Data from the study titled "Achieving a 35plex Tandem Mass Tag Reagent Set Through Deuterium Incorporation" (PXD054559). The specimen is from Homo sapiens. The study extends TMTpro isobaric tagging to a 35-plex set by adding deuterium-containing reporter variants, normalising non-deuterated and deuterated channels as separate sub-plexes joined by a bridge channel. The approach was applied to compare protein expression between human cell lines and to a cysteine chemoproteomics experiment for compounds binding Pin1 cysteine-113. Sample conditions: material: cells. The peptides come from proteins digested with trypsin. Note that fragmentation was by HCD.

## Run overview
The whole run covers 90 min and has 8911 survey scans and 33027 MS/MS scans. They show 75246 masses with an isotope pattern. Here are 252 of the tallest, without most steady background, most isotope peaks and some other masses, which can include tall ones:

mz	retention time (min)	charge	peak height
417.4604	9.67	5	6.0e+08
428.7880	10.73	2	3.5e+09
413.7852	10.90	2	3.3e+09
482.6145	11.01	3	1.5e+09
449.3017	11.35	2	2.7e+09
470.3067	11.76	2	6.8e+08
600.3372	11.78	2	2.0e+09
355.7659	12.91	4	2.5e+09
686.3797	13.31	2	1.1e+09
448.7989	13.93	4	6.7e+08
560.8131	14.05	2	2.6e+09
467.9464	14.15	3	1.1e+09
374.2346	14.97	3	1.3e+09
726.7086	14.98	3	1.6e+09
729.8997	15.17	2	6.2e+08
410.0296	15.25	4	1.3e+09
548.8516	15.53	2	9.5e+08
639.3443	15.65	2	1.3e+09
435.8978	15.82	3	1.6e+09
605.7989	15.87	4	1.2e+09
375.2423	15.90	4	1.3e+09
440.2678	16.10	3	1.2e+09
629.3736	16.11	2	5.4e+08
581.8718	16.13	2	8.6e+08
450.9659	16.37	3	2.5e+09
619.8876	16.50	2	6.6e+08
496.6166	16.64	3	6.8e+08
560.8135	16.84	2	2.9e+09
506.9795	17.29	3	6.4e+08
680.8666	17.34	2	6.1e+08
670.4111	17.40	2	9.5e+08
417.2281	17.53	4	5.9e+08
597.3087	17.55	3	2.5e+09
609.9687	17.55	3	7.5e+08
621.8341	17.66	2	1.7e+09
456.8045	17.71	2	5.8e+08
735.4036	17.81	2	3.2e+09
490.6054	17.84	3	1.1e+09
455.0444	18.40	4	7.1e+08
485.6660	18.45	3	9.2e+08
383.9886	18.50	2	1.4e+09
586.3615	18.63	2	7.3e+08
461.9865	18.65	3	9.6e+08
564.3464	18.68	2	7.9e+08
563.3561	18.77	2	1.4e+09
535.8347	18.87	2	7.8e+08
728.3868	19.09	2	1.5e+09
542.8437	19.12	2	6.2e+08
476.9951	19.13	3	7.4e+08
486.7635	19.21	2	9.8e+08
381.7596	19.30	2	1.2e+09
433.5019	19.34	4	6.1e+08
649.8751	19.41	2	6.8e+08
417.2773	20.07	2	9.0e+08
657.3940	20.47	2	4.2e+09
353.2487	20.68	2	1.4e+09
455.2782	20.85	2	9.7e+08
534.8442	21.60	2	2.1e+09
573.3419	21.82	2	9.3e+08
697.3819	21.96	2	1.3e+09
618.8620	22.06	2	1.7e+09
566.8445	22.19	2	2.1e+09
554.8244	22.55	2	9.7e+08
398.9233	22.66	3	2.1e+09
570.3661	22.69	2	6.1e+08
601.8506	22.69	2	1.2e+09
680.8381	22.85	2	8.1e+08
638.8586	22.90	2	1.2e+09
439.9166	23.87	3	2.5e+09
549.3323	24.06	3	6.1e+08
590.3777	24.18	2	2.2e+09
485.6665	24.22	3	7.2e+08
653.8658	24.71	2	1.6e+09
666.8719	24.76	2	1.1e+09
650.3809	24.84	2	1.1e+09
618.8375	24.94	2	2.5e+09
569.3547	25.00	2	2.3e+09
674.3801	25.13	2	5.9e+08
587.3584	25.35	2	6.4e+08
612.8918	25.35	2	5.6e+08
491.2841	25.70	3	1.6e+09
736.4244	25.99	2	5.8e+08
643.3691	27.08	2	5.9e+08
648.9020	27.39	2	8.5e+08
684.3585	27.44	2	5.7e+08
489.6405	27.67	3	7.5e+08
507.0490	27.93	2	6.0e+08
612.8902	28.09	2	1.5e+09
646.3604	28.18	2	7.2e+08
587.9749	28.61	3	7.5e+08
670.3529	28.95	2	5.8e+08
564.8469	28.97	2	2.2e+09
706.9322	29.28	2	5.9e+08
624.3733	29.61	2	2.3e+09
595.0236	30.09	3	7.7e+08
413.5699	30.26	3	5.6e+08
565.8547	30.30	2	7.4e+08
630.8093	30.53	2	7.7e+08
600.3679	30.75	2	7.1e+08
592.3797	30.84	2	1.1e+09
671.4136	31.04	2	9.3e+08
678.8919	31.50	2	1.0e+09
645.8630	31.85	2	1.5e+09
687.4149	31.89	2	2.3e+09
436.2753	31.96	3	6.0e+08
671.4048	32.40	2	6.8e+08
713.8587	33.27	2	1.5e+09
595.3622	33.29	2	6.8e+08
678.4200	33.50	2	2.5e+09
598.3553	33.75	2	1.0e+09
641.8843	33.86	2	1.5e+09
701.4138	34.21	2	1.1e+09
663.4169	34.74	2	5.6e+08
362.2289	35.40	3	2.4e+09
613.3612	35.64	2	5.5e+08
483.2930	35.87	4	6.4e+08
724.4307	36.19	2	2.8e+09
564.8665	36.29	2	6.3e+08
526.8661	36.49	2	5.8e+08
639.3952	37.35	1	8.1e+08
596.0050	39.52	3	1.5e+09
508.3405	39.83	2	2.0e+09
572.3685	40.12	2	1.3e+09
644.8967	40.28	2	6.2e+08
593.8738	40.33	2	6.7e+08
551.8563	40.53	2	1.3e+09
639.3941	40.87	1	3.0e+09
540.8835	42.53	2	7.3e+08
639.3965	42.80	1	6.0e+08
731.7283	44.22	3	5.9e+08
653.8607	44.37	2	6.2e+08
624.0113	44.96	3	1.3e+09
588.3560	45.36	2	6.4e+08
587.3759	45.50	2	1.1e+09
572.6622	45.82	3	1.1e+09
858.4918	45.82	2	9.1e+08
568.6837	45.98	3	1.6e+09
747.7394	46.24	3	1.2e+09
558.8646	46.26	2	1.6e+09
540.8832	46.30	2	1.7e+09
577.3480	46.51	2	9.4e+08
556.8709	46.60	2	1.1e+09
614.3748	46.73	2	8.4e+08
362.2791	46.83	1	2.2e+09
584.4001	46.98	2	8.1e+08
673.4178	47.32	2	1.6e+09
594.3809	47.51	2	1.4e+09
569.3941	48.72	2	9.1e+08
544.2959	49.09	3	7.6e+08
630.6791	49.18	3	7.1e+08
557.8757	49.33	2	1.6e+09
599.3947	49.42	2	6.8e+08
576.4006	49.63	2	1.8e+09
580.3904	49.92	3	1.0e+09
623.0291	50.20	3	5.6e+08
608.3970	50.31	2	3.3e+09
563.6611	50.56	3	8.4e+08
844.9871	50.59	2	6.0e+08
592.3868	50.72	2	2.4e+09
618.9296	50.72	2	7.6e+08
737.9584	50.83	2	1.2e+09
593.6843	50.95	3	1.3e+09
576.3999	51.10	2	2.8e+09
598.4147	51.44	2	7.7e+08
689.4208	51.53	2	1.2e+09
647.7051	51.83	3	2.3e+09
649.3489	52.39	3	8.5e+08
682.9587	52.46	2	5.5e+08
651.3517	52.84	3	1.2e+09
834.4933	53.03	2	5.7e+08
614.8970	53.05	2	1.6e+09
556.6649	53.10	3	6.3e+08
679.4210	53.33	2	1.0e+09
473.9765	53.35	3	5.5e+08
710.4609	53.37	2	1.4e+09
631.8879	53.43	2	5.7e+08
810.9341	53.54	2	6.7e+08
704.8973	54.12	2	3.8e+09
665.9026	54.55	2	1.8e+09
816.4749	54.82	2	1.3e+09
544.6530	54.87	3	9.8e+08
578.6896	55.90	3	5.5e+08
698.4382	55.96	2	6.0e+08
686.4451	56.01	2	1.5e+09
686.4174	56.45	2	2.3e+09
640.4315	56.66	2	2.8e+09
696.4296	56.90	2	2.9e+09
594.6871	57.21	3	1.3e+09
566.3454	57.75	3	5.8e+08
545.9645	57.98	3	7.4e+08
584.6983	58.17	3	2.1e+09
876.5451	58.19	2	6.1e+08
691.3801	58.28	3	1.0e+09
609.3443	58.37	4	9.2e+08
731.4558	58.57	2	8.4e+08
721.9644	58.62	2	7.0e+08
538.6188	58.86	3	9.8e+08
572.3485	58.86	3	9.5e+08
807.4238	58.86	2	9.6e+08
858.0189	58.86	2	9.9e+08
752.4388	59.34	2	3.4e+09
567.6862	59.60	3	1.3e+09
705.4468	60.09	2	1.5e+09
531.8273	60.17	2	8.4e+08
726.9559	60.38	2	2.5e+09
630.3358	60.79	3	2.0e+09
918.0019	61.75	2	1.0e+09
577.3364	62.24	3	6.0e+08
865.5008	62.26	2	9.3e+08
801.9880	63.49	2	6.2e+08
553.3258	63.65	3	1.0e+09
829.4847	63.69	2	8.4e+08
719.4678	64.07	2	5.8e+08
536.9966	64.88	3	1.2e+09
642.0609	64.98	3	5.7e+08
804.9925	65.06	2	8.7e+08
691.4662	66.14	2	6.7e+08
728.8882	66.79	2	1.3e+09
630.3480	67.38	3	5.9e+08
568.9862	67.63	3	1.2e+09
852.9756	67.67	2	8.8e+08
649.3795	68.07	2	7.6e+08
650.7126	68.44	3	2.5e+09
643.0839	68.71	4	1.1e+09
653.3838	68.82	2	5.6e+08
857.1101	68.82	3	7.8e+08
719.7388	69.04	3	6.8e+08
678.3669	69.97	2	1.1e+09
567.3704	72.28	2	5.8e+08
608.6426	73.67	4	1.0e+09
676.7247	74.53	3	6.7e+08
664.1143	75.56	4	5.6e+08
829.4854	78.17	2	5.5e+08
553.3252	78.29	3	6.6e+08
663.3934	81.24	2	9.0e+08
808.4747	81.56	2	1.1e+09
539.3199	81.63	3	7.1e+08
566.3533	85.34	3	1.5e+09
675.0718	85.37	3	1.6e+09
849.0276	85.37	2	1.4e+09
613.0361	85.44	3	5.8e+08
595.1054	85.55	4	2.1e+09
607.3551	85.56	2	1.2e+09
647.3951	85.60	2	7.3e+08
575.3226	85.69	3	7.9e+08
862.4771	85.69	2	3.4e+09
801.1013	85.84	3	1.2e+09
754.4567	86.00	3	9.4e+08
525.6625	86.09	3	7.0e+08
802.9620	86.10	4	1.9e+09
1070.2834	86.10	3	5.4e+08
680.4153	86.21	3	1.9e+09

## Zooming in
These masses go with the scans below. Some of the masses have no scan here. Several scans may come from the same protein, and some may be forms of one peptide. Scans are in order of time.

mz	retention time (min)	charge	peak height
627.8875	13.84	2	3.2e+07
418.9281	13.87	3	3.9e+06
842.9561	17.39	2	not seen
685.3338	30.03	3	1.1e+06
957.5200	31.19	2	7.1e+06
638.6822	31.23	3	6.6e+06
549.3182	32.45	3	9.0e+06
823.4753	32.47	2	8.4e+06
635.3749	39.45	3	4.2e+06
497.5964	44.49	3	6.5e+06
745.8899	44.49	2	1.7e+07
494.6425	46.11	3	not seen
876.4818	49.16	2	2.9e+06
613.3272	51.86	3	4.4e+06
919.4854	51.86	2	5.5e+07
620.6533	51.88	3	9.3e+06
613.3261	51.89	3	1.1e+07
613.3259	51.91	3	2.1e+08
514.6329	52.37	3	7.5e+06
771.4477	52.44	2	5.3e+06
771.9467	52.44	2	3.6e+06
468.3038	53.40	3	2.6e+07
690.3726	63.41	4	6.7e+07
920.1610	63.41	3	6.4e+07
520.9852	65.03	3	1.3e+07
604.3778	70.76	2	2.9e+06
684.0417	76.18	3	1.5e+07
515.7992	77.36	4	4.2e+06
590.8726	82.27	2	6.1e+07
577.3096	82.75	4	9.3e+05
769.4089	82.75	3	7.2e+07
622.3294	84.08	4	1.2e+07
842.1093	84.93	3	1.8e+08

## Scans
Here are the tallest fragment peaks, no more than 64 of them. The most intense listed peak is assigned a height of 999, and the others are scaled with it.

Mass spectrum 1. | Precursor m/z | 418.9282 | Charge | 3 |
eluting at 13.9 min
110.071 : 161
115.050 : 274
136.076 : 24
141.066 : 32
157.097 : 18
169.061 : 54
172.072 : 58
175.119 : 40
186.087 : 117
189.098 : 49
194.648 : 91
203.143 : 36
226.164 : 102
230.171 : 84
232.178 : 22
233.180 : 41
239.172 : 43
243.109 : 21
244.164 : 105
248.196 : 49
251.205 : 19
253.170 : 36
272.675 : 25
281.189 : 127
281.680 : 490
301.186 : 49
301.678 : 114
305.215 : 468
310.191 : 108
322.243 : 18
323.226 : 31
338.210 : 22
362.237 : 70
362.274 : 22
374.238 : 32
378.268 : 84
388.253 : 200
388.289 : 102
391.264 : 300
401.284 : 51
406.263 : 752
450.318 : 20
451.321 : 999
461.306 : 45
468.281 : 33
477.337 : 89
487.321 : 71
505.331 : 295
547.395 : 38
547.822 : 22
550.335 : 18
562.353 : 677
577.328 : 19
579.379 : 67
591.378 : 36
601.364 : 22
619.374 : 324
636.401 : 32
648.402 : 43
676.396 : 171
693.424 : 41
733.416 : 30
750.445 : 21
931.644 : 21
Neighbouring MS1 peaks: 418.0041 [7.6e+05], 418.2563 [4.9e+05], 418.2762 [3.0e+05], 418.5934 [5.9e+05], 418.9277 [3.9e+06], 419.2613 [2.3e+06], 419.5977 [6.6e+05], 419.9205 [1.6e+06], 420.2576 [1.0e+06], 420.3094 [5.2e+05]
Best match: [TMTpro]-TVGGGQK[TMTpro]
Conf.: 99%
From: Multifunctional procollagen lysine hydroxylase and glycosyltransferase LH3 (PLOD3, O60568)
Peak identities:
115.050,int GG
157.097,int VG
172.072,int GGG
186.087,int GQ
226.164,y1++
243.109,int GGQ
281.680,y2-NH3++
305.215,cleaved tag
310.191,y3-NH3++
378.268,a1+
406.263,b1+
451.321,y1+
477.337,a2+
487.321,b2-H2O+
505.331,b2+
562.353,b3+
579.379,y2+
591.378,a4+
601.364,b4-H2O+
619.374,b4+
636.401,y3+
648.402,a5+
676.396,b5+
693.424,y4+
733.416,y5-NH3+
750.445,y5+

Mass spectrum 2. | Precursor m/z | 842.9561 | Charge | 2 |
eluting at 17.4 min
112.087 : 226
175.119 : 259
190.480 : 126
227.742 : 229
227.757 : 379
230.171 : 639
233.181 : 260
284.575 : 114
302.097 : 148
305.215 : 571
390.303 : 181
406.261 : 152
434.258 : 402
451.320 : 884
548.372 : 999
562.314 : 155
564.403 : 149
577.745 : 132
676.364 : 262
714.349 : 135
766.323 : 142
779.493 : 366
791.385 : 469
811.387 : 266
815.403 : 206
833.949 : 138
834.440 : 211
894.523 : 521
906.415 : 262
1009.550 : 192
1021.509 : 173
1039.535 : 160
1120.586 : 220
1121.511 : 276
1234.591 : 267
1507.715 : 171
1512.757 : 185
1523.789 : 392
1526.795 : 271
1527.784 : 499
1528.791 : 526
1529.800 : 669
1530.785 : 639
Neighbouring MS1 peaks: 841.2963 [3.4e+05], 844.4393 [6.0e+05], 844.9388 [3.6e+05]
Best match: [TMTpro]-EQNN[Deamidated]DSQLK[TMTpro]
Conf.: 99%
From: Structural maintenance of chromosomes protein 2 (SMC2, O95347)
Peak identities:
305.215,cleaved tag
406.261,a1+
434.258,b1+
451.320,y1+
562.314,b2+
564.403,y2+
676.364,b3+
779.493,y4+
791.385,b4+
833.949,parent-H2O++
834.440,parent-NH3++
894.523,y5+
906.415,b5+
1009.550,y6+
1121.511,b7+
1234.591,b8+

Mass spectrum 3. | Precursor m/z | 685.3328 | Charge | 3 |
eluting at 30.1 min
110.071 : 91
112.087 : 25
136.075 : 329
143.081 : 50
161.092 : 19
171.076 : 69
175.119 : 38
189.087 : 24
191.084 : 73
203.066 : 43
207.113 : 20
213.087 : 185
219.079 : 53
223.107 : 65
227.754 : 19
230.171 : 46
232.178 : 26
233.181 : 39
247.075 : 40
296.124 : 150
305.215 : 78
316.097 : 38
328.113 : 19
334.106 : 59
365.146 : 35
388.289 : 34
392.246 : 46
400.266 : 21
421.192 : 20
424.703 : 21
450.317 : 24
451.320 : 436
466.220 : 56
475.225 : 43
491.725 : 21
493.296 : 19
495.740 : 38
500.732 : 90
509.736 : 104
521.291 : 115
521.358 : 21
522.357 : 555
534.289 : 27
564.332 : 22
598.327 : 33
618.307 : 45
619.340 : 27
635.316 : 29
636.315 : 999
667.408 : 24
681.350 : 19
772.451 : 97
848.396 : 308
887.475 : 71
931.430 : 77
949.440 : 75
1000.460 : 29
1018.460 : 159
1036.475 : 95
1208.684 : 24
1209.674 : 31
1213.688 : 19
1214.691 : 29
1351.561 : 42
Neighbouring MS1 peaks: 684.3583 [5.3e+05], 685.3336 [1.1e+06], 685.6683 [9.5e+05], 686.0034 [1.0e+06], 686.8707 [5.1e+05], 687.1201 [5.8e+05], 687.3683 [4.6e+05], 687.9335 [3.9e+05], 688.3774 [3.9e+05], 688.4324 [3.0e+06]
Best match: [TMTpro]-SEDPDTSMDSYAK[TMTpro]
Conf.: 99%
From: Carnitine O-palmitoyltransferase 1, liver isoform (CPT1A, P50416)
Peak identities:
136.075,imm(Y)
161.092,int TS-CO
171.076,int TS-H2O
189.087,int TS
191.084,int SM-CO
203.066,int DS
213.087,int DP
219.079,int SM
247.075,int MD
305.215,cleaved tag
316.097,int SMD-H2O
328.113,int DPD
334.106,int SMD
392.246,b1+
451.320,y1+
493.296,a2+
521.291,b2+
522.357,y2+
618.307,b3-H2O+
636.315,b3+
667.408,y3-H2O+
772.451,y4+
848.396,b5+
887.475,y5+
931.430,b6-H2O+
949.440,b6+
1018.460,b7-H2O+
1036.475,b7+
1351.561,b10-H2O+

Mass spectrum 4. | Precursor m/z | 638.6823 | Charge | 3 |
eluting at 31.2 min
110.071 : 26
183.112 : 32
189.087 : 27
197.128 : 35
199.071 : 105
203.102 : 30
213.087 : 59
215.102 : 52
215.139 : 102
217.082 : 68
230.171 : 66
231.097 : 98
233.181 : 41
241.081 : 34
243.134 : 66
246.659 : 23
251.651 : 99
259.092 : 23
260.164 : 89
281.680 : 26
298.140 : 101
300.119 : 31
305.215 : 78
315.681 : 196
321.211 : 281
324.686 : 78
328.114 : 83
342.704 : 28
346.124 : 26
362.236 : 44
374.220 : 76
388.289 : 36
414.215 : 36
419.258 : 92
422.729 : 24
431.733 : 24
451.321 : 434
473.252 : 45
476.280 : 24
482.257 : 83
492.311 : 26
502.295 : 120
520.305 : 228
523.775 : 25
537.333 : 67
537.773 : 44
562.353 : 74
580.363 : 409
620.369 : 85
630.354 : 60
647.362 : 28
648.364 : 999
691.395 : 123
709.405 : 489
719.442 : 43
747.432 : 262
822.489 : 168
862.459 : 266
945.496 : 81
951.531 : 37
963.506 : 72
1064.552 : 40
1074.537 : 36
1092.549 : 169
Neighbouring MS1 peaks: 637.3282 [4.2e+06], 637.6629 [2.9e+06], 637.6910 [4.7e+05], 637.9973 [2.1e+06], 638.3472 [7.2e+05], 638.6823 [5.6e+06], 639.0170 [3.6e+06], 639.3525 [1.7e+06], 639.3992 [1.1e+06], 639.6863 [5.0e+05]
Best match: [TMTpro]-GGTQVDTEIEEK[TMTpro]
Conf.: 99%
From: Fibronectin type-III domain-containing protein 3A (FNDC3A, Q9Y2H6)
Peak identities:
189.087,int DT-CO
199.071,int DT-H2O
203.102,int TE-CO
213.087,int TE-H2O
215.102,int VD
215.139,int EI-CO
217.082,int DT
231.097,int TE
241.081,int EE-H2O
243.134,int EI
259.092,int EE
281.680,y2-H2O++
305.215,cleaved tag
328.114,int DTE-H2O
346.124,int DTE
362.236,b1+
419.258,b2+
451.321,y1+
492.311,a3+
502.295,b3-H2O+
520.305,b3+
562.353,y2-H2O+
580.363,y2+
620.369,a4+
630.354,b4-H2O+
648.364,b4+
691.395,y3-H2O+
709.405,y3+
719.442,a5+
747.432,b5+
822.489,y4+
862.459,b6+
945.496,b7-H2O+
951.531,y5+
963.506,b7+
1064.552,a8+
1074.537,b8-H2O+
1092.549,b8+

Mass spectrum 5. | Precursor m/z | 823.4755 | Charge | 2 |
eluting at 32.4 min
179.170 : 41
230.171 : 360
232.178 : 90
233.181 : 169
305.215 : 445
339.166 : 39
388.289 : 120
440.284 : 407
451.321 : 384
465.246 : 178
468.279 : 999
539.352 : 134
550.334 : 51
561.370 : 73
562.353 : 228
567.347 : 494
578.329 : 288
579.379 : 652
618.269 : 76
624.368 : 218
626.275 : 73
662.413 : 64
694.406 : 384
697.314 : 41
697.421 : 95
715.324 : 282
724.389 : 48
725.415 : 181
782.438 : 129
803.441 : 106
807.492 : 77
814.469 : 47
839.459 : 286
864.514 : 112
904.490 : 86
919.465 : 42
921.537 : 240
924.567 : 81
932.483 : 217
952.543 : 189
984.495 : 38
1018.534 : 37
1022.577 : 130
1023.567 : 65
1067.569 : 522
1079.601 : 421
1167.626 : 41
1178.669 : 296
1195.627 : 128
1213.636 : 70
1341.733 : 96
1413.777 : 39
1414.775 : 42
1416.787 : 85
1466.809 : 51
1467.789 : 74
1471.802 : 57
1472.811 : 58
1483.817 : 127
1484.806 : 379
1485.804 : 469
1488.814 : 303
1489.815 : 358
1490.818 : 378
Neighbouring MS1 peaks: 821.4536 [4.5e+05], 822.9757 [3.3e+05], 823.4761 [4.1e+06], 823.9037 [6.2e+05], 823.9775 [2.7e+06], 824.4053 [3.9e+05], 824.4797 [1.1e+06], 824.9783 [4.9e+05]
Best match: [TMTpro]-YVGTGGIDQK[TMTpro]
Conf.: 99%
From: Cell surface hyaluronidase CEMIP2 (CEMIP2, Q9UHN6)
Peak identities:
305.215,cleaved tag
440.284,a1+
451.321,y1+
468.279,b1+
539.352,a2+
561.370,y2-H2O+
562.353,y2-NH3+
567.347,b2+
579.379,y2+
624.368,b3+
694.406,y3+
697.421,a4+
725.415,b4+
782.438,b5+
807.492,y4+
814.469,parent-H2O++
839.459,b6+
864.514,y5+
921.537,y6+
952.543,b7+
1022.577,y7+
1067.569,b8+
1079.601,y8+
1167.626,a9+
1178.669,y9+
1195.627,b9+

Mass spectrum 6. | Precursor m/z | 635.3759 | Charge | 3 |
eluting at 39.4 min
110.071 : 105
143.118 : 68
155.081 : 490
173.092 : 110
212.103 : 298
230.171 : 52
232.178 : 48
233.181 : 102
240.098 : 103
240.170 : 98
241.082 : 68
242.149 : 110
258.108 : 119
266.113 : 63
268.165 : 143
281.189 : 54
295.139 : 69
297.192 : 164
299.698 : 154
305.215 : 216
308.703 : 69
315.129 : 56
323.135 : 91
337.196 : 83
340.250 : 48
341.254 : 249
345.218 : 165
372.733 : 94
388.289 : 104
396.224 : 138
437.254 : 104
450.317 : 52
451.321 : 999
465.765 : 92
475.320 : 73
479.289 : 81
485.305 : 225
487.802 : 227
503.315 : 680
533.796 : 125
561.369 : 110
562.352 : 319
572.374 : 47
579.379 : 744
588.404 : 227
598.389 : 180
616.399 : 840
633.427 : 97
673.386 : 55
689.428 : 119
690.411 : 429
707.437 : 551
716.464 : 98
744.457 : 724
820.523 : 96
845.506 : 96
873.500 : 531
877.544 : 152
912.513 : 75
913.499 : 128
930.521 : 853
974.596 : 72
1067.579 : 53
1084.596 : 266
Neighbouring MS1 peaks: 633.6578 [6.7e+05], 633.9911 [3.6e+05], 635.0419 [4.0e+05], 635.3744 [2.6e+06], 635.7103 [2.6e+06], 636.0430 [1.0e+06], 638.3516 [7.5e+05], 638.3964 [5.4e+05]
Best match: [TMTpro]-PTLQEGPGLQQK[TMTpro]
Conf.: 90%
Peak identities:
155.081,int GP
212.103,int GPG
240.098,int QE-H2O
242.149,int LQ
258.108,int QE
268.165,int PGL
305.215,cleaved tag
315.129,int QEG
396.224,int PGLQ
451.321,y1+
475.320,a2+
479.289,y6-NH3++
485.305,b2-H2O+
487.802,y6++
503.315,b2+
561.369,y2-H2O+
562.352,y2-NH3+
579.379,y2+
588.404,a3+
598.389,b3-H2O+
616.399,b3+
689.428,y3-H2O+
690.411,y3-NH3+
707.437,y3+
716.464,a4+
744.457,b4+
820.523,y4+
845.506,a5+
873.500,b5+
877.544,y5+
912.513,b6-H2O+
913.499,b6-NH3+
930.521,b6+
974.596,y6+
1067.579,b8-NH3+
1084.596,b8+

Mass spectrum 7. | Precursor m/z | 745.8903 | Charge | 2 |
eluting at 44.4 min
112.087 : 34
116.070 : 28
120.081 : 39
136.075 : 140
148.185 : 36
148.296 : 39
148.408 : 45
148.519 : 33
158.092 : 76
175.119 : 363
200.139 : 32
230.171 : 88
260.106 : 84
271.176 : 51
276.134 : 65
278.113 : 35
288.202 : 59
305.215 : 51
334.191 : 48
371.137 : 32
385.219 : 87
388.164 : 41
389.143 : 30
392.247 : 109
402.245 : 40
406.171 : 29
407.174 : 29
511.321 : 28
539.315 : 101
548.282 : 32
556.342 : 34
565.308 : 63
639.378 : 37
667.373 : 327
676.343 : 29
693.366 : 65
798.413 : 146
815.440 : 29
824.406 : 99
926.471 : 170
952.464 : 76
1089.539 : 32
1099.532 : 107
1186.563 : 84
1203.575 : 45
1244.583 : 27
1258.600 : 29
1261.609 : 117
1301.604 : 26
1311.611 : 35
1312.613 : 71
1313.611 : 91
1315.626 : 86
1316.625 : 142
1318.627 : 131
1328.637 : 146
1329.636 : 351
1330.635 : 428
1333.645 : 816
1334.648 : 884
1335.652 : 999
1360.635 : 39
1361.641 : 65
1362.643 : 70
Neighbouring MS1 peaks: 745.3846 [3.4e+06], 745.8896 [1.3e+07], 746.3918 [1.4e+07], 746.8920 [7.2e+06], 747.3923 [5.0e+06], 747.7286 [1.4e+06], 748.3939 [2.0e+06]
Best match: [TMTpro]-SFQMQYNLR
Conf.: 99%
From: Aspartate--tRNA ligase, mitochondrial (DARS2, Q6PI48)
Peak identities:
112.087,imm(R-NH3)
120.081,imm(F)
136.075,imm(Y)
158.092,y1-NH3+
175.119,y1+
271.176,y2-NH3+
288.202,y2+
305.215,cleaved tag
385.219,y3-NH3+
388.164,int QMQ
392.247,b1+
402.245,y3+
406.171,int QYN
407.174,int FQM
511.321,a2+
539.315,b2+
548.282,y4-NH3+
565.308,y4+
639.378,a3+
667.373,b3+
676.343,y5-NH3+
693.366,y5+
798.413,b4+
824.406,y6+
926.471,b5+
952.464,y7+
1089.539,b6+
1099.532,y8+
1203.575,b7+

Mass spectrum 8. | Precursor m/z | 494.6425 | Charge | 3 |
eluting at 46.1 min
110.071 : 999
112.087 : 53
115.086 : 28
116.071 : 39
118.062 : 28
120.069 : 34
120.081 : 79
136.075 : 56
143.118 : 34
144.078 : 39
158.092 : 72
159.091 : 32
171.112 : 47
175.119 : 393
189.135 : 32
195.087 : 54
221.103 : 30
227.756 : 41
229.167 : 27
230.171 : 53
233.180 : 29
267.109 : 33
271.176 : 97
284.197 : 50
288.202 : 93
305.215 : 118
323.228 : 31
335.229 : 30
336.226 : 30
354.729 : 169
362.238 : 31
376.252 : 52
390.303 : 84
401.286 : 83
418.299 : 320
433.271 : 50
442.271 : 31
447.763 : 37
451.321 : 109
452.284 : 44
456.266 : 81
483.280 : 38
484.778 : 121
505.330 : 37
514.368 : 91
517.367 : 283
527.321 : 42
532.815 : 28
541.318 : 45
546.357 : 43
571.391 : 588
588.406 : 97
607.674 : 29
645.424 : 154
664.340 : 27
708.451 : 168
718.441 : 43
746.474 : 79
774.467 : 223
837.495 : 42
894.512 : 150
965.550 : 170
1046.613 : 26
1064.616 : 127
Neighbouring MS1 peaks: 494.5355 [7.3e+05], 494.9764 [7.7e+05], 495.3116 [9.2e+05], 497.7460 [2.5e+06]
Best match: [TMTpro]-LVAGEHGLIIR
Conf.: 99%
From: Nardilysin (NRDC, O43847)
Peak identities:
110.071,imm(H)
112.087,imm(R-NH3)
143.118,int VA-CO
158.092,y1-NH3+
171.112,int VA
175.119,y1+
195.087,int HG
267.109,int EH
271.176,y2-NH3+
284.197,int GLI
288.202,y2+
305.215,cleaved tag
354.729,y6++
390.303,a1+
401.286,y3+
418.299,b1+
447.763,y8++
456.266,b6++
483.280,y9++
484.778,b7++
514.368,y4+
517.367,b2+
532.815,y10++
541.318,b8++
571.391,y5+
588.406,b3+
645.424,b4+
708.451,y6+
746.474,a5+
774.467,b5+
837.495,y7+
894.512,y8+
965.550,y9+
1046.613,y10-H2O+
1064.616,y10+

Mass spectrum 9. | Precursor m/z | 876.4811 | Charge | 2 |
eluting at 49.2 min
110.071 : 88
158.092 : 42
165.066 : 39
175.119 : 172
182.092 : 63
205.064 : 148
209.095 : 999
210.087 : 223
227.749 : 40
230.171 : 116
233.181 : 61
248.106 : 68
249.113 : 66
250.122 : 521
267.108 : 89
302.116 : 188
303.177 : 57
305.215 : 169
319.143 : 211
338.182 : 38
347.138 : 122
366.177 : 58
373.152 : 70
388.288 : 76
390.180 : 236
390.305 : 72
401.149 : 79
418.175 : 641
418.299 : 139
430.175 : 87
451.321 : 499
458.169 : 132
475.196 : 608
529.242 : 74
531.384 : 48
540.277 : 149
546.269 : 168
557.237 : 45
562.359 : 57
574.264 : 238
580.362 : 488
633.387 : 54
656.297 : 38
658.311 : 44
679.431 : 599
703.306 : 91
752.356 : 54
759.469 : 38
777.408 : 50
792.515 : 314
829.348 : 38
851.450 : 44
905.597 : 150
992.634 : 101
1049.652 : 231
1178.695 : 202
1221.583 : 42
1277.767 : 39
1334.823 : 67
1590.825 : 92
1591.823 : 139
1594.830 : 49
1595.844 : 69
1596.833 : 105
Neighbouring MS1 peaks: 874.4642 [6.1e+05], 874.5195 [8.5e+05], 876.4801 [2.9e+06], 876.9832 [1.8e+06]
Best match: [TMTpro]-IINNLQPDTTYR
Conf.: 85%
From: Fibronectin type-III domain-containing protein 3A (FNDC3A, Q9Y2H6)
Peak identities:
158.092,y1-NH3+
175.119,y1+
305.215,cleaved tag
338.182,y2+
390.305,a1+
418.299,b1+
531.384,b2+
540.277,y4+
752.356,y6+
759.469,b4+
1221.583,y10+

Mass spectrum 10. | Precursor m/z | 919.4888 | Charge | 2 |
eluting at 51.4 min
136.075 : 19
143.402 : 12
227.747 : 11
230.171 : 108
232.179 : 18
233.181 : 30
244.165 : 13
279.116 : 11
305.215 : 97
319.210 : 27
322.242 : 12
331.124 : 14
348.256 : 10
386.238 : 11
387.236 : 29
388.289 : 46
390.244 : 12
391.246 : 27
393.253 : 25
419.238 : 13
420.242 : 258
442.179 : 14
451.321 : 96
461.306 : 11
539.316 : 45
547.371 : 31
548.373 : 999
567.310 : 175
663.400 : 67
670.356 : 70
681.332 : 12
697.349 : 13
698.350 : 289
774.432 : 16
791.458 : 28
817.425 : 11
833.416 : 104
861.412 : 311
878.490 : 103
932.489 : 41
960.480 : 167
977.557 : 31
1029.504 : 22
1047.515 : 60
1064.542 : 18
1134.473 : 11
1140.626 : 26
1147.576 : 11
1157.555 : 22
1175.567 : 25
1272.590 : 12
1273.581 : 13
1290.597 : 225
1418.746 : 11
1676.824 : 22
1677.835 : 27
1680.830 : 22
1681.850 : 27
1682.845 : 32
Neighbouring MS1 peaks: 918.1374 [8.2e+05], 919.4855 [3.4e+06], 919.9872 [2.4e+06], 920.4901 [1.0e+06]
Best match: [TMTpro]-DFMYVSQDPK[TMTpro]
Conf.: 99%
From: Trifunctional enzyme subunit beta, mitochondrial (HADHB, P55084)
Peak identities:
136.075,imm(Y)
279.116,int FM
305.215,cleaved tag
331.124,int SQD
420.242,b1+
442.179,int FMY
451.321,y1+
539.316,a2+
548.373,y2+
567.310,b2+
663.400,y3+
670.356,a3+
698.350,b3+
774.432,y4-NH3+
791.458,y4+
833.416,a4+
861.412,b4+
878.490,y5+
932.489,a5+
960.480,b5+
977.557,y6+
1029.504,b6-H2O+
1047.515,b6+
1140.626,y7+
1147.576,a7+
1157.555,b7-H2O+
1175.567,b7+
1272.590,b8-H2O+
1273.581,b8-NH3+
1290.597,b8+

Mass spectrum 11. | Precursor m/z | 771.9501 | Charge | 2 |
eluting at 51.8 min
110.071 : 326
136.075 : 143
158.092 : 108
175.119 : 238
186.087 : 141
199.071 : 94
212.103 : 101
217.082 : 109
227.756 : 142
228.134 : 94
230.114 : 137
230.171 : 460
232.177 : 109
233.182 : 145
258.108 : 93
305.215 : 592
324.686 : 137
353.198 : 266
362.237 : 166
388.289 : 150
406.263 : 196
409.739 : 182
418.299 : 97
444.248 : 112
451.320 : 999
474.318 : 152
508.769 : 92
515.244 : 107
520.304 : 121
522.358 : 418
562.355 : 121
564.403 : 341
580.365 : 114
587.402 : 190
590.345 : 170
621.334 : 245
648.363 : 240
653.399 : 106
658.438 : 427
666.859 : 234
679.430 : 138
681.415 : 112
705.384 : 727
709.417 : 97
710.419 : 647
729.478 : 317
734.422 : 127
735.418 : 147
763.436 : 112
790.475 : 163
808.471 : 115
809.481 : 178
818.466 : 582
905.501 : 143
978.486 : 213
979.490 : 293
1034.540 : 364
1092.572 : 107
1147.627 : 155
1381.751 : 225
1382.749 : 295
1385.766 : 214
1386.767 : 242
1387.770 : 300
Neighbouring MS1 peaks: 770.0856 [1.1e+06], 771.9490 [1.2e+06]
Best match: [TMTpro]-STIEEDLK[TMTpro]
Conf.: 35%
Close rivals: [TMTpro]-GMQLEDLK[TMTpro] selected as M+1, 20%
Different peptides fit this precursor.
Peak identities, taking the likeliest candidate:
305.215,cleaved tag
451.320,y1+
564.403,y2+
679.430,y3+
735.418,b4+
763.436,parent-NH3++
808.471,y4+
979.490,b6+
1092.572,b7+

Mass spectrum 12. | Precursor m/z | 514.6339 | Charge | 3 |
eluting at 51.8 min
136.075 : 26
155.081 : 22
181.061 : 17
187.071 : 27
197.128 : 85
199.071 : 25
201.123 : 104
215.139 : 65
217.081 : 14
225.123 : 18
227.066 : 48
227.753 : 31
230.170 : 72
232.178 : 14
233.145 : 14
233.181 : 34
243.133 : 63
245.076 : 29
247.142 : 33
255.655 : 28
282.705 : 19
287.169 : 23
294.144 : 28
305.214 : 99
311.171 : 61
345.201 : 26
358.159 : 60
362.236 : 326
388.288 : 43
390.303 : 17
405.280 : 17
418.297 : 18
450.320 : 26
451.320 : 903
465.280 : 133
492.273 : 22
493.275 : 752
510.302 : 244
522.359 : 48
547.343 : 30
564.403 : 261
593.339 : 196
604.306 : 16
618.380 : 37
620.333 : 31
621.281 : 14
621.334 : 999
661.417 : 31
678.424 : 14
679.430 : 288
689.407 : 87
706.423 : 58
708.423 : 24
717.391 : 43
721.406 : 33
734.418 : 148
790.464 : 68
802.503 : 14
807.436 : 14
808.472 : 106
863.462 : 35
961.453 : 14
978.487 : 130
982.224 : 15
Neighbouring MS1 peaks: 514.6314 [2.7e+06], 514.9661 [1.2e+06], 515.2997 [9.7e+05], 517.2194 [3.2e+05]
Best match: [TMTpro]-GMQLEDLK[TMTpro]
Conf.: 99%
From: NF-kappa-B essential modulator (IKBKG, Q9Y6K9)
Peak identities:
215.139,int LE-CO
217.081,int ED-CO
225.123,int LE-H2O
227.066,int ED-H2O
243.133,int LE
245.076,int ED
282.705,y2++
305.214,cleaved tag
358.159,int LED
362.236,b1+
451.320,y1+
465.280,a2+
493.275,b2+
564.403,y2+
593.339,a3+
604.306,b3-NH3+
621.334,b3+
661.417,y3-H2O+
679.430,y3+
706.423,a4+
717.391,b4-NH3+
734.418,b4+
790.464,y4-H2O+
808.472,y4+
863.462,b5+
961.453,b6-NH3+
978.487,b6+

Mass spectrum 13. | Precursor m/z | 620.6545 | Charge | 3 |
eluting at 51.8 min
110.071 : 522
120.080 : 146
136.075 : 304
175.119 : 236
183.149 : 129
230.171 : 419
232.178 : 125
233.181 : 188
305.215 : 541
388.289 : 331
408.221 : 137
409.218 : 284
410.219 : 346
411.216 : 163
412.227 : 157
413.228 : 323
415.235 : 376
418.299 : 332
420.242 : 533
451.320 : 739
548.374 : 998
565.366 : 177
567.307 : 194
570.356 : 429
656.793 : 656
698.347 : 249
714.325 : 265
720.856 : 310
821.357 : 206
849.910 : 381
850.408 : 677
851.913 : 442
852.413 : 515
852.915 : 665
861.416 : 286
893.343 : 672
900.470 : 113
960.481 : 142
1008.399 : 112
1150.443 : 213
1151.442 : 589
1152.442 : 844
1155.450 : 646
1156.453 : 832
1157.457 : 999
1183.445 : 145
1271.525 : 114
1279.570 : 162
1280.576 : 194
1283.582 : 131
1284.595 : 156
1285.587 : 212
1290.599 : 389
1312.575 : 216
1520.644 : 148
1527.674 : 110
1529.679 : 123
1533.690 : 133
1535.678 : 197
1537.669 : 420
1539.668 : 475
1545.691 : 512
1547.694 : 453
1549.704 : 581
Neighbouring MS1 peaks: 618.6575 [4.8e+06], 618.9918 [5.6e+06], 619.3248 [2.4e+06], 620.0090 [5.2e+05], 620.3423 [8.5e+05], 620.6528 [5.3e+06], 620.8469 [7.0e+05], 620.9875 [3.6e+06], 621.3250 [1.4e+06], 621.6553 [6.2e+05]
Relative to scan 10, the neutral mass is about 21.98 Da heavier. Shared peaks include that scan's b1+, b2+, b3+, b4+, b5+, y1+ and y2+. Moved by the same mass: that scan's b8+ to 1312.575, y5+ to 900.470.
Best match: [TMTpro]-DFMYVSQDPK[TMTpro] plus a sodium ion in place of a proton (+21.982 Da), site not determined
Conf.: 90%
From: Trifunctional enzyme subunit beta, mitochondrial (HADHB, P55084)
Peak identities:
120.080,imm(F)
136.075,imm(Y)
305.215,cleaved tag
420.242,b1+
451.320,y1+
548.374,y2+
567.307,b2+
698.347,b3+
720.856,y9++
861.416,b4+
900.470,y5+
960.481,b5+
1312.575,b8+

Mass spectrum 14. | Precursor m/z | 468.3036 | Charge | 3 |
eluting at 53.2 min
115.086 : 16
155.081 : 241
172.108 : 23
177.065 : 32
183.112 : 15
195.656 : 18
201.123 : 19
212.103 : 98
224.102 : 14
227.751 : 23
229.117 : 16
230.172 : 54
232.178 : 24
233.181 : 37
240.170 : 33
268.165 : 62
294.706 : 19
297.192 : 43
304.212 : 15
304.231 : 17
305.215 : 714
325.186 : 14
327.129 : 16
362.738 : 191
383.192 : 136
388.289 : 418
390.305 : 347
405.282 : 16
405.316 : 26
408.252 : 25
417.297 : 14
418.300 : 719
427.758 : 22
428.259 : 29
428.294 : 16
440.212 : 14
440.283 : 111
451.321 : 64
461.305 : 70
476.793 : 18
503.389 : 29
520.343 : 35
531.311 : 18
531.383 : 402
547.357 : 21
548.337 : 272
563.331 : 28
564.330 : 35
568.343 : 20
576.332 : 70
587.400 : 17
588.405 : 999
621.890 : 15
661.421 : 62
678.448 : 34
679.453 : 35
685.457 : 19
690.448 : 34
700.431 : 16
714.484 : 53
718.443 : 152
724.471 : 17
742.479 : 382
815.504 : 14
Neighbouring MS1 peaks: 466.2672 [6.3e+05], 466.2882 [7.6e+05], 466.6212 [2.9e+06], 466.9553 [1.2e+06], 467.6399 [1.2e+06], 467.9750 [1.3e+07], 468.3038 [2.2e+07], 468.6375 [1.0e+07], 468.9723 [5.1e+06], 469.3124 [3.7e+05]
Best match: [TMTpro]-ILGPGLN[Ammonia-loss]K[TMTpro]
Conf.: 75%
From: Large ribosomal subunit protein uL1 (RPL10A, P62906), if the peptide is right
Peak identities:
155.081,int GP
212.103,int GPG
268.165,int LGP
305.215,cleaved tag
325.186,int LGPG
390.305,a1+
408.252,y5++
418.300,b1+
451.321,y1+
503.389,a2+
531.311,y2-NH3+
531.383,b2+
548.337,y2+
588.405,b3+
661.421,y3+
685.457,b4+
700.431,y4-H2O+
714.484,a5+
718.443,y4+
724.471,b5-H2O+
742.479,b5+
815.504,y5+

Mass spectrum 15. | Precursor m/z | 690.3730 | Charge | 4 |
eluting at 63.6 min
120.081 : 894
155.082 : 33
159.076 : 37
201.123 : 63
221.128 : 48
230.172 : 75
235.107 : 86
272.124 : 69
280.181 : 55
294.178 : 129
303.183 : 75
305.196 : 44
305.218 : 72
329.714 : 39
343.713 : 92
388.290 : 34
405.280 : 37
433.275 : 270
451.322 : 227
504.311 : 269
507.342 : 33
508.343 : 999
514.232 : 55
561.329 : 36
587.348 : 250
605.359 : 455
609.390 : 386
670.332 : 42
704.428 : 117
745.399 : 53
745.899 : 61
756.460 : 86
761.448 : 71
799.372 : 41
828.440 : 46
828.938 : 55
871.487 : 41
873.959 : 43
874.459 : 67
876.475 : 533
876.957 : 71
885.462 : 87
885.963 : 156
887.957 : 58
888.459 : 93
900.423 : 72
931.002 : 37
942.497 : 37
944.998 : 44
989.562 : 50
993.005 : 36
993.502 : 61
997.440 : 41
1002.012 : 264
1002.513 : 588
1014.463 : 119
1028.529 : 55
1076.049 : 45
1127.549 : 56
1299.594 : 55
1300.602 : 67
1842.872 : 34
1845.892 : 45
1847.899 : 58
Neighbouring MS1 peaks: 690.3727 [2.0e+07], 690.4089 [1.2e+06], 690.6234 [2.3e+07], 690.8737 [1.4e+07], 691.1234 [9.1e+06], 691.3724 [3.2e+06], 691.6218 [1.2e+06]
Best match: [TMTpro]-QATVGDINTERPGMLDFTGK[TMTpro]
Conf.: 99%
From: Acyl-CoA-binding protein (DBI, P07108)
Peak identities:
120.081,imm(F)
155.082,int PG
159.076,int TG
201.123,int TV
272.124,int VGD
305.196,y3++
405.280,a1+
433.275,b1+
451.322,y1+
504.311,b2+
508.343,y2+
514.232,int PGMLD
587.348,b3-H2O+
605.359,b3+
609.390,y3+
704.428,b4+
745.399,b11++
745.899,b11++ M+1
756.460,y4+
761.448,b5+
828.440,y12++
828.938,y12++ M+1
871.487,y5+
876.475,b6+
876.957,y13-NH3++
885.462,y13++
885.963,y13++ M+1
887.957,b14++
888.459,b14++ M+1
989.562,b7+
993.005,b16-H2O++
993.502,b16-NH3++
1002.012,b16++
1002.513,b16++ M+1

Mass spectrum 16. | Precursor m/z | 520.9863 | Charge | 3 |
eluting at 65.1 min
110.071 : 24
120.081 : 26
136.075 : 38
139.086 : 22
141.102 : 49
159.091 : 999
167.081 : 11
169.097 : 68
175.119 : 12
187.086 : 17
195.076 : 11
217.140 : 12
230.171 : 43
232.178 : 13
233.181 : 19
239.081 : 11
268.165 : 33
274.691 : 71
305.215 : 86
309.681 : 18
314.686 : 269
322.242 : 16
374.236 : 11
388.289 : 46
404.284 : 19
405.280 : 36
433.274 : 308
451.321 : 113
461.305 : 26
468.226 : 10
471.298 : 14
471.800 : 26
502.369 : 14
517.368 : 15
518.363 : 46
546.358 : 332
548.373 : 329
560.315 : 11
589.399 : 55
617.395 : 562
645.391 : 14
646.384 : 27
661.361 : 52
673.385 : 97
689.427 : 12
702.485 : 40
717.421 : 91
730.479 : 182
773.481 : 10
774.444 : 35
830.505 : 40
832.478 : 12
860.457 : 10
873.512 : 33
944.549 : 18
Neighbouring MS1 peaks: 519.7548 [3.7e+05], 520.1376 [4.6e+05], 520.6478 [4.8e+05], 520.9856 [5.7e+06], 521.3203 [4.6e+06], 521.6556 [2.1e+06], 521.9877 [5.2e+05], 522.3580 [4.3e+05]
Best match: [TMTpro]-LGAALWGRTRR
Conf.: 30%
From: Protein tyrosine phosphatase receptor type C-associated protein (PTPRCAP, Q14761), if the peptide is right
Peak identities:
159.091,imm(W)
175.119,y1+
305.215,cleaved tag
314.686,y5-NH3++
518.363,a3+
546.358,b3+
589.399,a4+
617.395,b4+
645.391,y5+
702.485,a5+
730.479,b5+
944.549,y7+

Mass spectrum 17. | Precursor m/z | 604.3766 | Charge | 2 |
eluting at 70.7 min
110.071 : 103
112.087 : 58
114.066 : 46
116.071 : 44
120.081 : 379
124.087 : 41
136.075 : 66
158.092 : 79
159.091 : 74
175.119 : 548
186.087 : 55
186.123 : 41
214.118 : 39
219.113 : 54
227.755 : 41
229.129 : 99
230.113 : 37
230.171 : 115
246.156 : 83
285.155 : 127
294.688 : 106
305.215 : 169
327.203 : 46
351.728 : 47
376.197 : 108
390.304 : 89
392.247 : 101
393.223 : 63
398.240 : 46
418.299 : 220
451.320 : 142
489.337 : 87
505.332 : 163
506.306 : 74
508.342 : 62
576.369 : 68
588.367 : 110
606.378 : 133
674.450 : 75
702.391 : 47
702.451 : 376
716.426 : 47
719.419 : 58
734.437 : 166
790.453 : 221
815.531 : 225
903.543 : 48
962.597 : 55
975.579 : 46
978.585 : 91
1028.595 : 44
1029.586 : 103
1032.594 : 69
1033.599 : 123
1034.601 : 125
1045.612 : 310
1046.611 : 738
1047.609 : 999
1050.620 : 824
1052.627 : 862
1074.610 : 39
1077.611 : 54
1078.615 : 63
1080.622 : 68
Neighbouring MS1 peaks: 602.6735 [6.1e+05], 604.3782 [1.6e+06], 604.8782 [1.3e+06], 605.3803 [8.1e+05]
Best match: [TMTpro]-LANVLFAR
Conf.: 99%
From: Dehydrogenase/reductase SDR family member 13 (DHRS13, Q6UX07)
Peak identities:
112.087,imm(R-NH3)
120.081,imm(F)
158.092,y1-NH3+
175.119,y1+
229.129,y2-NH3+
246.156,y2+
285.155,int ANV
305.215,cleaved tag
327.203,int NVL
376.197,y3-NH3+
390.304,a1+
393.223,y3+
398.240,int ANVL
418.299,b1+
489.337,b2+
506.306,y4+
674.450,a4+
702.391,y6-NH3+
702.451,b4+
719.419,y6+
790.453,y7+
815.531,b5+
962.597,b6+

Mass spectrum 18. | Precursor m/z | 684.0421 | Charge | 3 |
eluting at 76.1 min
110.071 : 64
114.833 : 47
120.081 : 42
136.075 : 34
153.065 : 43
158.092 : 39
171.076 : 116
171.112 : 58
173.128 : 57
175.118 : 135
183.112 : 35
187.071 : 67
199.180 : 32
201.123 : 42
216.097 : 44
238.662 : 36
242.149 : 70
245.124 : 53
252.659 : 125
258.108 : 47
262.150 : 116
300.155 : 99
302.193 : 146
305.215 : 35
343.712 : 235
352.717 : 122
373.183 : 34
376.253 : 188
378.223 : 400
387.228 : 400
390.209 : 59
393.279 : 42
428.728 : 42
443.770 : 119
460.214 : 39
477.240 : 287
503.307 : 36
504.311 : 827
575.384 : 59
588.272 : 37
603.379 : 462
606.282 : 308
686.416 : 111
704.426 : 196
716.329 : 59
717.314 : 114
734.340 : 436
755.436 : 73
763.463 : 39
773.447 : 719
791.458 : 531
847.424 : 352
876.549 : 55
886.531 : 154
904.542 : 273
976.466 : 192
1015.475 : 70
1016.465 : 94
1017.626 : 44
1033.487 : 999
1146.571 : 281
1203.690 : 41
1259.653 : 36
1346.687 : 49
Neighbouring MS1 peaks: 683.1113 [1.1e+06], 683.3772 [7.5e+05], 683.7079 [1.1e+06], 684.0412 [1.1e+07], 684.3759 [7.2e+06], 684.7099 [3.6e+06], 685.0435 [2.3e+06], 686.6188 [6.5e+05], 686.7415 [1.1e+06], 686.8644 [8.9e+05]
Best match: [TMTpro]-AQVTSLLGELQESQSR
Conf.: 99%
From: NF-kappa-B essential modulator (IKBKG, Q9Y6K9)
Peak identities:
158.092,y1-NH3+
171.112,int LG
173.128,int VT-CO
175.118,y1+
183.112,int VT-H2O
187.071,int GE
201.123,int VT
216.097,int SQ
242.149,int LQ
245.124,y2-NH3+
258.108,int QE
262.150,y2+
300.155,int LGE
305.215,cleaved tag
373.183,y3-NH3+
376.253,b1+
390.209,y3+
460.214,y4-NH3+
477.240,y4+
504.311,b2+
575.384,a3+
588.272,y5-H2O+
603.379,b3+
606.282,y5+
686.416,b4-H2O+
704.426,b4+
716.329,y6-H2O+
717.314,y6-NH3+
734.340,y6+
763.463,a5+
773.447,b5-H2O+
791.458,b5+
847.424,y7+
876.549,a6+
886.531,b6-H2O+
904.542,b6+
976.466,y8+
1015.475,y9-H2O+
1016.465,y9-NH3+
1017.626,b7+
1033.487,y9+
1146.571,y10+
1203.690,b9+
1259.653,y11+
1346.687,y12+

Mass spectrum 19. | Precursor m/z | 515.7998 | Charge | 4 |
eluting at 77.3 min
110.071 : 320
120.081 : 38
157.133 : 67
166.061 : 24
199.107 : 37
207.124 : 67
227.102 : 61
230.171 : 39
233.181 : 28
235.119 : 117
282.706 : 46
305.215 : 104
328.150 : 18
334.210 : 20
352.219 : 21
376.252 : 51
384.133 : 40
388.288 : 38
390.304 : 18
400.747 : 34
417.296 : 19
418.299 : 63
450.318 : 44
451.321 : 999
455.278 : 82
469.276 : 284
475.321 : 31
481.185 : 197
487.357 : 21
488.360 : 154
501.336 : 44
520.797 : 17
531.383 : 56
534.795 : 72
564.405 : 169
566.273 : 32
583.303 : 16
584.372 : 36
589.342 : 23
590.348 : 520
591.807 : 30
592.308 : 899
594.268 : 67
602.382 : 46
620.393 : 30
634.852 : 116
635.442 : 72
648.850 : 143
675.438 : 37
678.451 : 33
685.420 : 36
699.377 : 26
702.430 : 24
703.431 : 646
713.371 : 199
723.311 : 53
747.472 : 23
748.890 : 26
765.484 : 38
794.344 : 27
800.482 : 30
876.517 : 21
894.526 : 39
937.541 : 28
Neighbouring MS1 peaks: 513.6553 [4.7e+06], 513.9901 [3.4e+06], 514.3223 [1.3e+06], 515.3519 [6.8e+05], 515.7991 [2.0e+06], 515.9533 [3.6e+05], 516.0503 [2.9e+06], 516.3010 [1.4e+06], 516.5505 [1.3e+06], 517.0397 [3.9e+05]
Best match: [TMTpro]-AVDIPHMDIEALK[TMTpro]
Conf.: 99%
From: Large ribosomal subunit protein uL1 (RPL10A, P62906)
Peak identities:
110.071,imm(H)
207.124,int PH-CO
235.119,int PH
282.706,y2++
305.215,cleaved tag
376.252,b1+
384.133,int HMD
451.321,y1+
469.276,b6++
475.321,b2+
481.185,int PHMD
534.795,b7++
564.405,y2+
583.303,b8-H2O++
590.348,b3+
592.308,b8++
594.268,int PHMDI
635.442,y3+
648.850,b9++
675.438,a4+
685.420,b4-H2O+
703.431,b4+
713.371,b10++
723.311,int PHMDIE
748.890,b11++
800.482,b5+
937.541,b6+

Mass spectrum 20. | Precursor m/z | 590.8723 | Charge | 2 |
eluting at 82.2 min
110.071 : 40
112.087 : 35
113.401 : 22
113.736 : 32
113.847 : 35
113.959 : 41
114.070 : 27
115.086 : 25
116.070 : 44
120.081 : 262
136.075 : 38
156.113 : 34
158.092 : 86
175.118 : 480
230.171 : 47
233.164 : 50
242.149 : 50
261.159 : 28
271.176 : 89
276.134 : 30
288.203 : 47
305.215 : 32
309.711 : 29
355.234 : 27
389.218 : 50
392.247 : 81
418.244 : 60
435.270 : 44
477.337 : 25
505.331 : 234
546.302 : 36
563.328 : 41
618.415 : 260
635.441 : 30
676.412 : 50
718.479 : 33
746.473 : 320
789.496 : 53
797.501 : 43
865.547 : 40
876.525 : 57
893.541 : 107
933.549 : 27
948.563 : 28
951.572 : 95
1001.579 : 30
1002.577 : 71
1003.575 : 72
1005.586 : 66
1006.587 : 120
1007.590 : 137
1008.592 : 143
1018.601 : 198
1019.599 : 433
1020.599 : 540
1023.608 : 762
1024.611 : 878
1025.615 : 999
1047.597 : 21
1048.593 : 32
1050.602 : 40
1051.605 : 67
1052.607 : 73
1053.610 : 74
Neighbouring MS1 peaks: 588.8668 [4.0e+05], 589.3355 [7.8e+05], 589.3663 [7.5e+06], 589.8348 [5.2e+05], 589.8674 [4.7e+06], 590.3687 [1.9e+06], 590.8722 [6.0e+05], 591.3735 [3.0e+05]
Best match: [TMTpro]-SLLQFLR
Conf.: 99%
From: 5'-deoxynucleotidase HDDC2 (HDDC2, Q7Z4H3)
Peak identities:
112.087,imm(R-NH3)
120.081,imm(F)
158.092,y1-NH3+
175.118,y1+
271.176,y2-NH3+
288.203,y2+
305.215,cleaved tag
355.234,int LLQ
389.218,int LQF
392.247,b1+
418.244,y3-NH3+
435.270,y3+
477.337,a2+
505.331,b2+
546.302,y4-NH3+
563.328,y4+
618.415,b3+
676.412,y5+
718.479,a4+
746.473,b4+
789.496,y6+
865.547,a5+
893.541,b5+

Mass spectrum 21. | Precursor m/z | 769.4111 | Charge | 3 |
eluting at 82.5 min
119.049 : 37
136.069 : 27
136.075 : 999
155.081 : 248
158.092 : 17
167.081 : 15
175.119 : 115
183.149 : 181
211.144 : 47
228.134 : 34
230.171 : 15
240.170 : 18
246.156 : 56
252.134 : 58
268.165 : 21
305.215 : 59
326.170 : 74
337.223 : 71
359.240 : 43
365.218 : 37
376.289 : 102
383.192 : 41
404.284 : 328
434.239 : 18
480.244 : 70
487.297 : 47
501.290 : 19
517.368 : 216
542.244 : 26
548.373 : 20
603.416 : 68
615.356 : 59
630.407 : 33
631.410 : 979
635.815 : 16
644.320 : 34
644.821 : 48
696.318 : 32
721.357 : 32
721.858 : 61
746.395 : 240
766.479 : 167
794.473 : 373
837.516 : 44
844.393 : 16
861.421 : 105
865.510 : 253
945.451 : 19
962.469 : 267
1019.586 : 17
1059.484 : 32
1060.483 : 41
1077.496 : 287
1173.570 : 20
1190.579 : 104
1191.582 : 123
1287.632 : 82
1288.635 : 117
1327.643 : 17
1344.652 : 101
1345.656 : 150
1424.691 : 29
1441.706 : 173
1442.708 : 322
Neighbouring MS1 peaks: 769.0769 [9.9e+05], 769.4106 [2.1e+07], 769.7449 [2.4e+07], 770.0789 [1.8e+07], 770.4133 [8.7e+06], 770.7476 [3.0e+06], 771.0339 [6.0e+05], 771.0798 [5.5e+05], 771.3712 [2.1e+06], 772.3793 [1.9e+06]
Best match: [TMTpro]-VLNYAPGPLDTDMQQLAR
Conf.: 99%
From: Sepiapterin reductase (SPR, P35270)
Peak identities:
136.075,imm(Y)
155.081,int PG
158.092,y1-NH3+
175.119,y1+
183.149,int PL-CO
211.144,int PL
228.134,int LN
246.156,y2+
252.134,int PGP
268.165,int GPL
305.215,cleaved tag
326.170,int PLD
359.240,y3+
365.218,int PGPL
376.289,a1+
383.192,int GPLD
404.284,b1+
480.244,int PGPLD
487.297,y4+
517.368,b2+
542.244,int PLDTD
603.416,a3+
615.356,y5+
631.410,b3+
644.320,y11++
644.821,y11++ M+1
721.357,y13++
746.395,y6+
766.479,a4+
794.473,b4+
837.516,a5+
844.393,y7-NH3+
861.421,y7+
865.510,b5+
945.451,y8-NH3+
962.469,y8+
1019.586,b7+
1059.484,y9-H2O+
1060.483,y9-H2O+ M+1
1077.496,y9+
1190.579,y10+
1191.582,y10+ M+1
1287.632,y11+
1288.635,y11+ M+1
1344.652,y12+
1345.656,y12+ M+1
1424.691,y13-NH3+
1441.706,y13+

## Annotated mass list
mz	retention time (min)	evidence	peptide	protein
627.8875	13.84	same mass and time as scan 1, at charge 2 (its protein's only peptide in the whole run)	[TMTpro]-TVGGGQK[TMTpro]	PLOD3 (rests on one peptide)
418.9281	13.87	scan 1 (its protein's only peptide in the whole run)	[TMTpro]-TVGGGQK[TMTpro]	PLOD3 (rests on one peptide)
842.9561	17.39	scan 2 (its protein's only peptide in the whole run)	[TMTpro]-EQNN[Deamidated]DSQLK[TMTpro]	SMC2 (rests on one peptide)
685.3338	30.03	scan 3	[TMTpro]-SEDPDTSMDSYAK[TMTpro]	CPT1A
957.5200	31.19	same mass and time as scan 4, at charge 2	[TMTpro]-GGTQVDTEIEEK[TMTpro]	FNDC3A
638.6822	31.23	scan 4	[TMTpro]-GGTQVDTEIEEK[TMTpro]	FNDC3A
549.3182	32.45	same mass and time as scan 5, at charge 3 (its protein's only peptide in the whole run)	[TMTpro]-YVGTGGIDQK[TMTpro]	CEMIP2 (rests on one peptide)
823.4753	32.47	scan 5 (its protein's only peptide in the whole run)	[TMTpro]-YVGTGGIDQK[TMTpro]	CEMIP2 (rests on one peptide)
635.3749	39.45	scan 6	[TMTpro]-PTLQEGPGLQQK[TMTpro]	-
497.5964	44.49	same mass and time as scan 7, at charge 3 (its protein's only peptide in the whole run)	[TMTpro]-SFQMQYNLR	DARS2 (rests on one peptide)
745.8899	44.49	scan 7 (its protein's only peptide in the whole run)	[TMTpro]-SFQMQYNLR	DARS2 (rests on one peptide)
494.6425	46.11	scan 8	[TMTpro]-LVAGEHGLIIR	NRDC
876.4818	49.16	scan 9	[TMTpro]-IINNLQPDTTYR	FNDC3A
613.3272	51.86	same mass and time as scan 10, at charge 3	[TMTpro]-DFMYVSQDPK[TMTpro]	HADHB
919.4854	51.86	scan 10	[TMTpro]-DFMYVSQDPK[TMTpro]	HADHB
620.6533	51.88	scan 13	[TMTpro]-DFMYVSQDPK[TMTpro] plus a sodium ion in place of a proton (+21.982 Da), site not determined	HADHB
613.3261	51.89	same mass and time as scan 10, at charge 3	[TMTpro]-DFMYVSQDPK[TMTpro]	HADHB
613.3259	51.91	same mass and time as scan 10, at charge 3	[TMTpro]-DFMYVSQDPK[TMTpro]	HADHB
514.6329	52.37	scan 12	[TMTpro]-GMQLEDLK[TMTpro]	IKBKG
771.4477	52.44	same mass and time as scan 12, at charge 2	[TMTpro]-GMQLEDLK[TMTpro]	IKBKG
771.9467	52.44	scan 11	[TMTpro]-STIEEDLK[TMTpro] (only a guess)	-
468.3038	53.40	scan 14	[TMTpro]-ILGPGLN[Ammonia-loss]K[TMTpro] (uncertain)	RPL10A, if the peptide is right
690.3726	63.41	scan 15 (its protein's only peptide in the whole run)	[TMTpro]-QATVGDINTERPGMLDFTGK[TMTpro]	DBI (rests on one peptide)
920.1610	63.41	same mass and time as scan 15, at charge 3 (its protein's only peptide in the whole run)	[TMTpro]-QATVGDINTERPGMLDFTGK[TMTpro]	DBI (rests on one peptide)
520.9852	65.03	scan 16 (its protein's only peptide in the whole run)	[TMTpro]-LGAALWGRTRR (only a guess)	PTPRCAP, if the peptide is right (rests on one peptide)
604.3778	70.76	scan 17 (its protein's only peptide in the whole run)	[TMTpro]-LANVLFAR	DHRS13 (rests on one peptide)
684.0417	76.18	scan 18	[TMTpro]-AQVTSLLGELQESQSR	IKBKG
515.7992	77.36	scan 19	[TMTpro]-AVDIPHMDIEALK[TMTpro]	RPL10A
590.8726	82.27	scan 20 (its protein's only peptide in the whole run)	[TMTpro]-SLLQFLR	HDDC2 (rests on one peptide)
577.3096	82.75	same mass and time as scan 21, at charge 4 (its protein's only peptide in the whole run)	[TMTpro]-VLNYAPGPLDTDMQQLAR	SPR (rests on one peptide)
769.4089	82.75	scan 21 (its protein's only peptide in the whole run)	[TMTpro]-VLNYAPGPLDTDMQQLAR	SPR (rests on one peptide)
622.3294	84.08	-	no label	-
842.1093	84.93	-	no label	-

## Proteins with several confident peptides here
- Scans 4 and 9: 2 peptides of Fibronectin type-III domain-containing protein 3A (FNDC3A, Q9Y2H6). These scans cover residues 244-255 and 914-925 of its 1198 residues.
- Scans 12 and 18: 2 peptides of NF-kappa-B essential modulator (IKBKG, Q9Y6K9). These scans cover residues 144-159 and 257-264 of its 419 residues.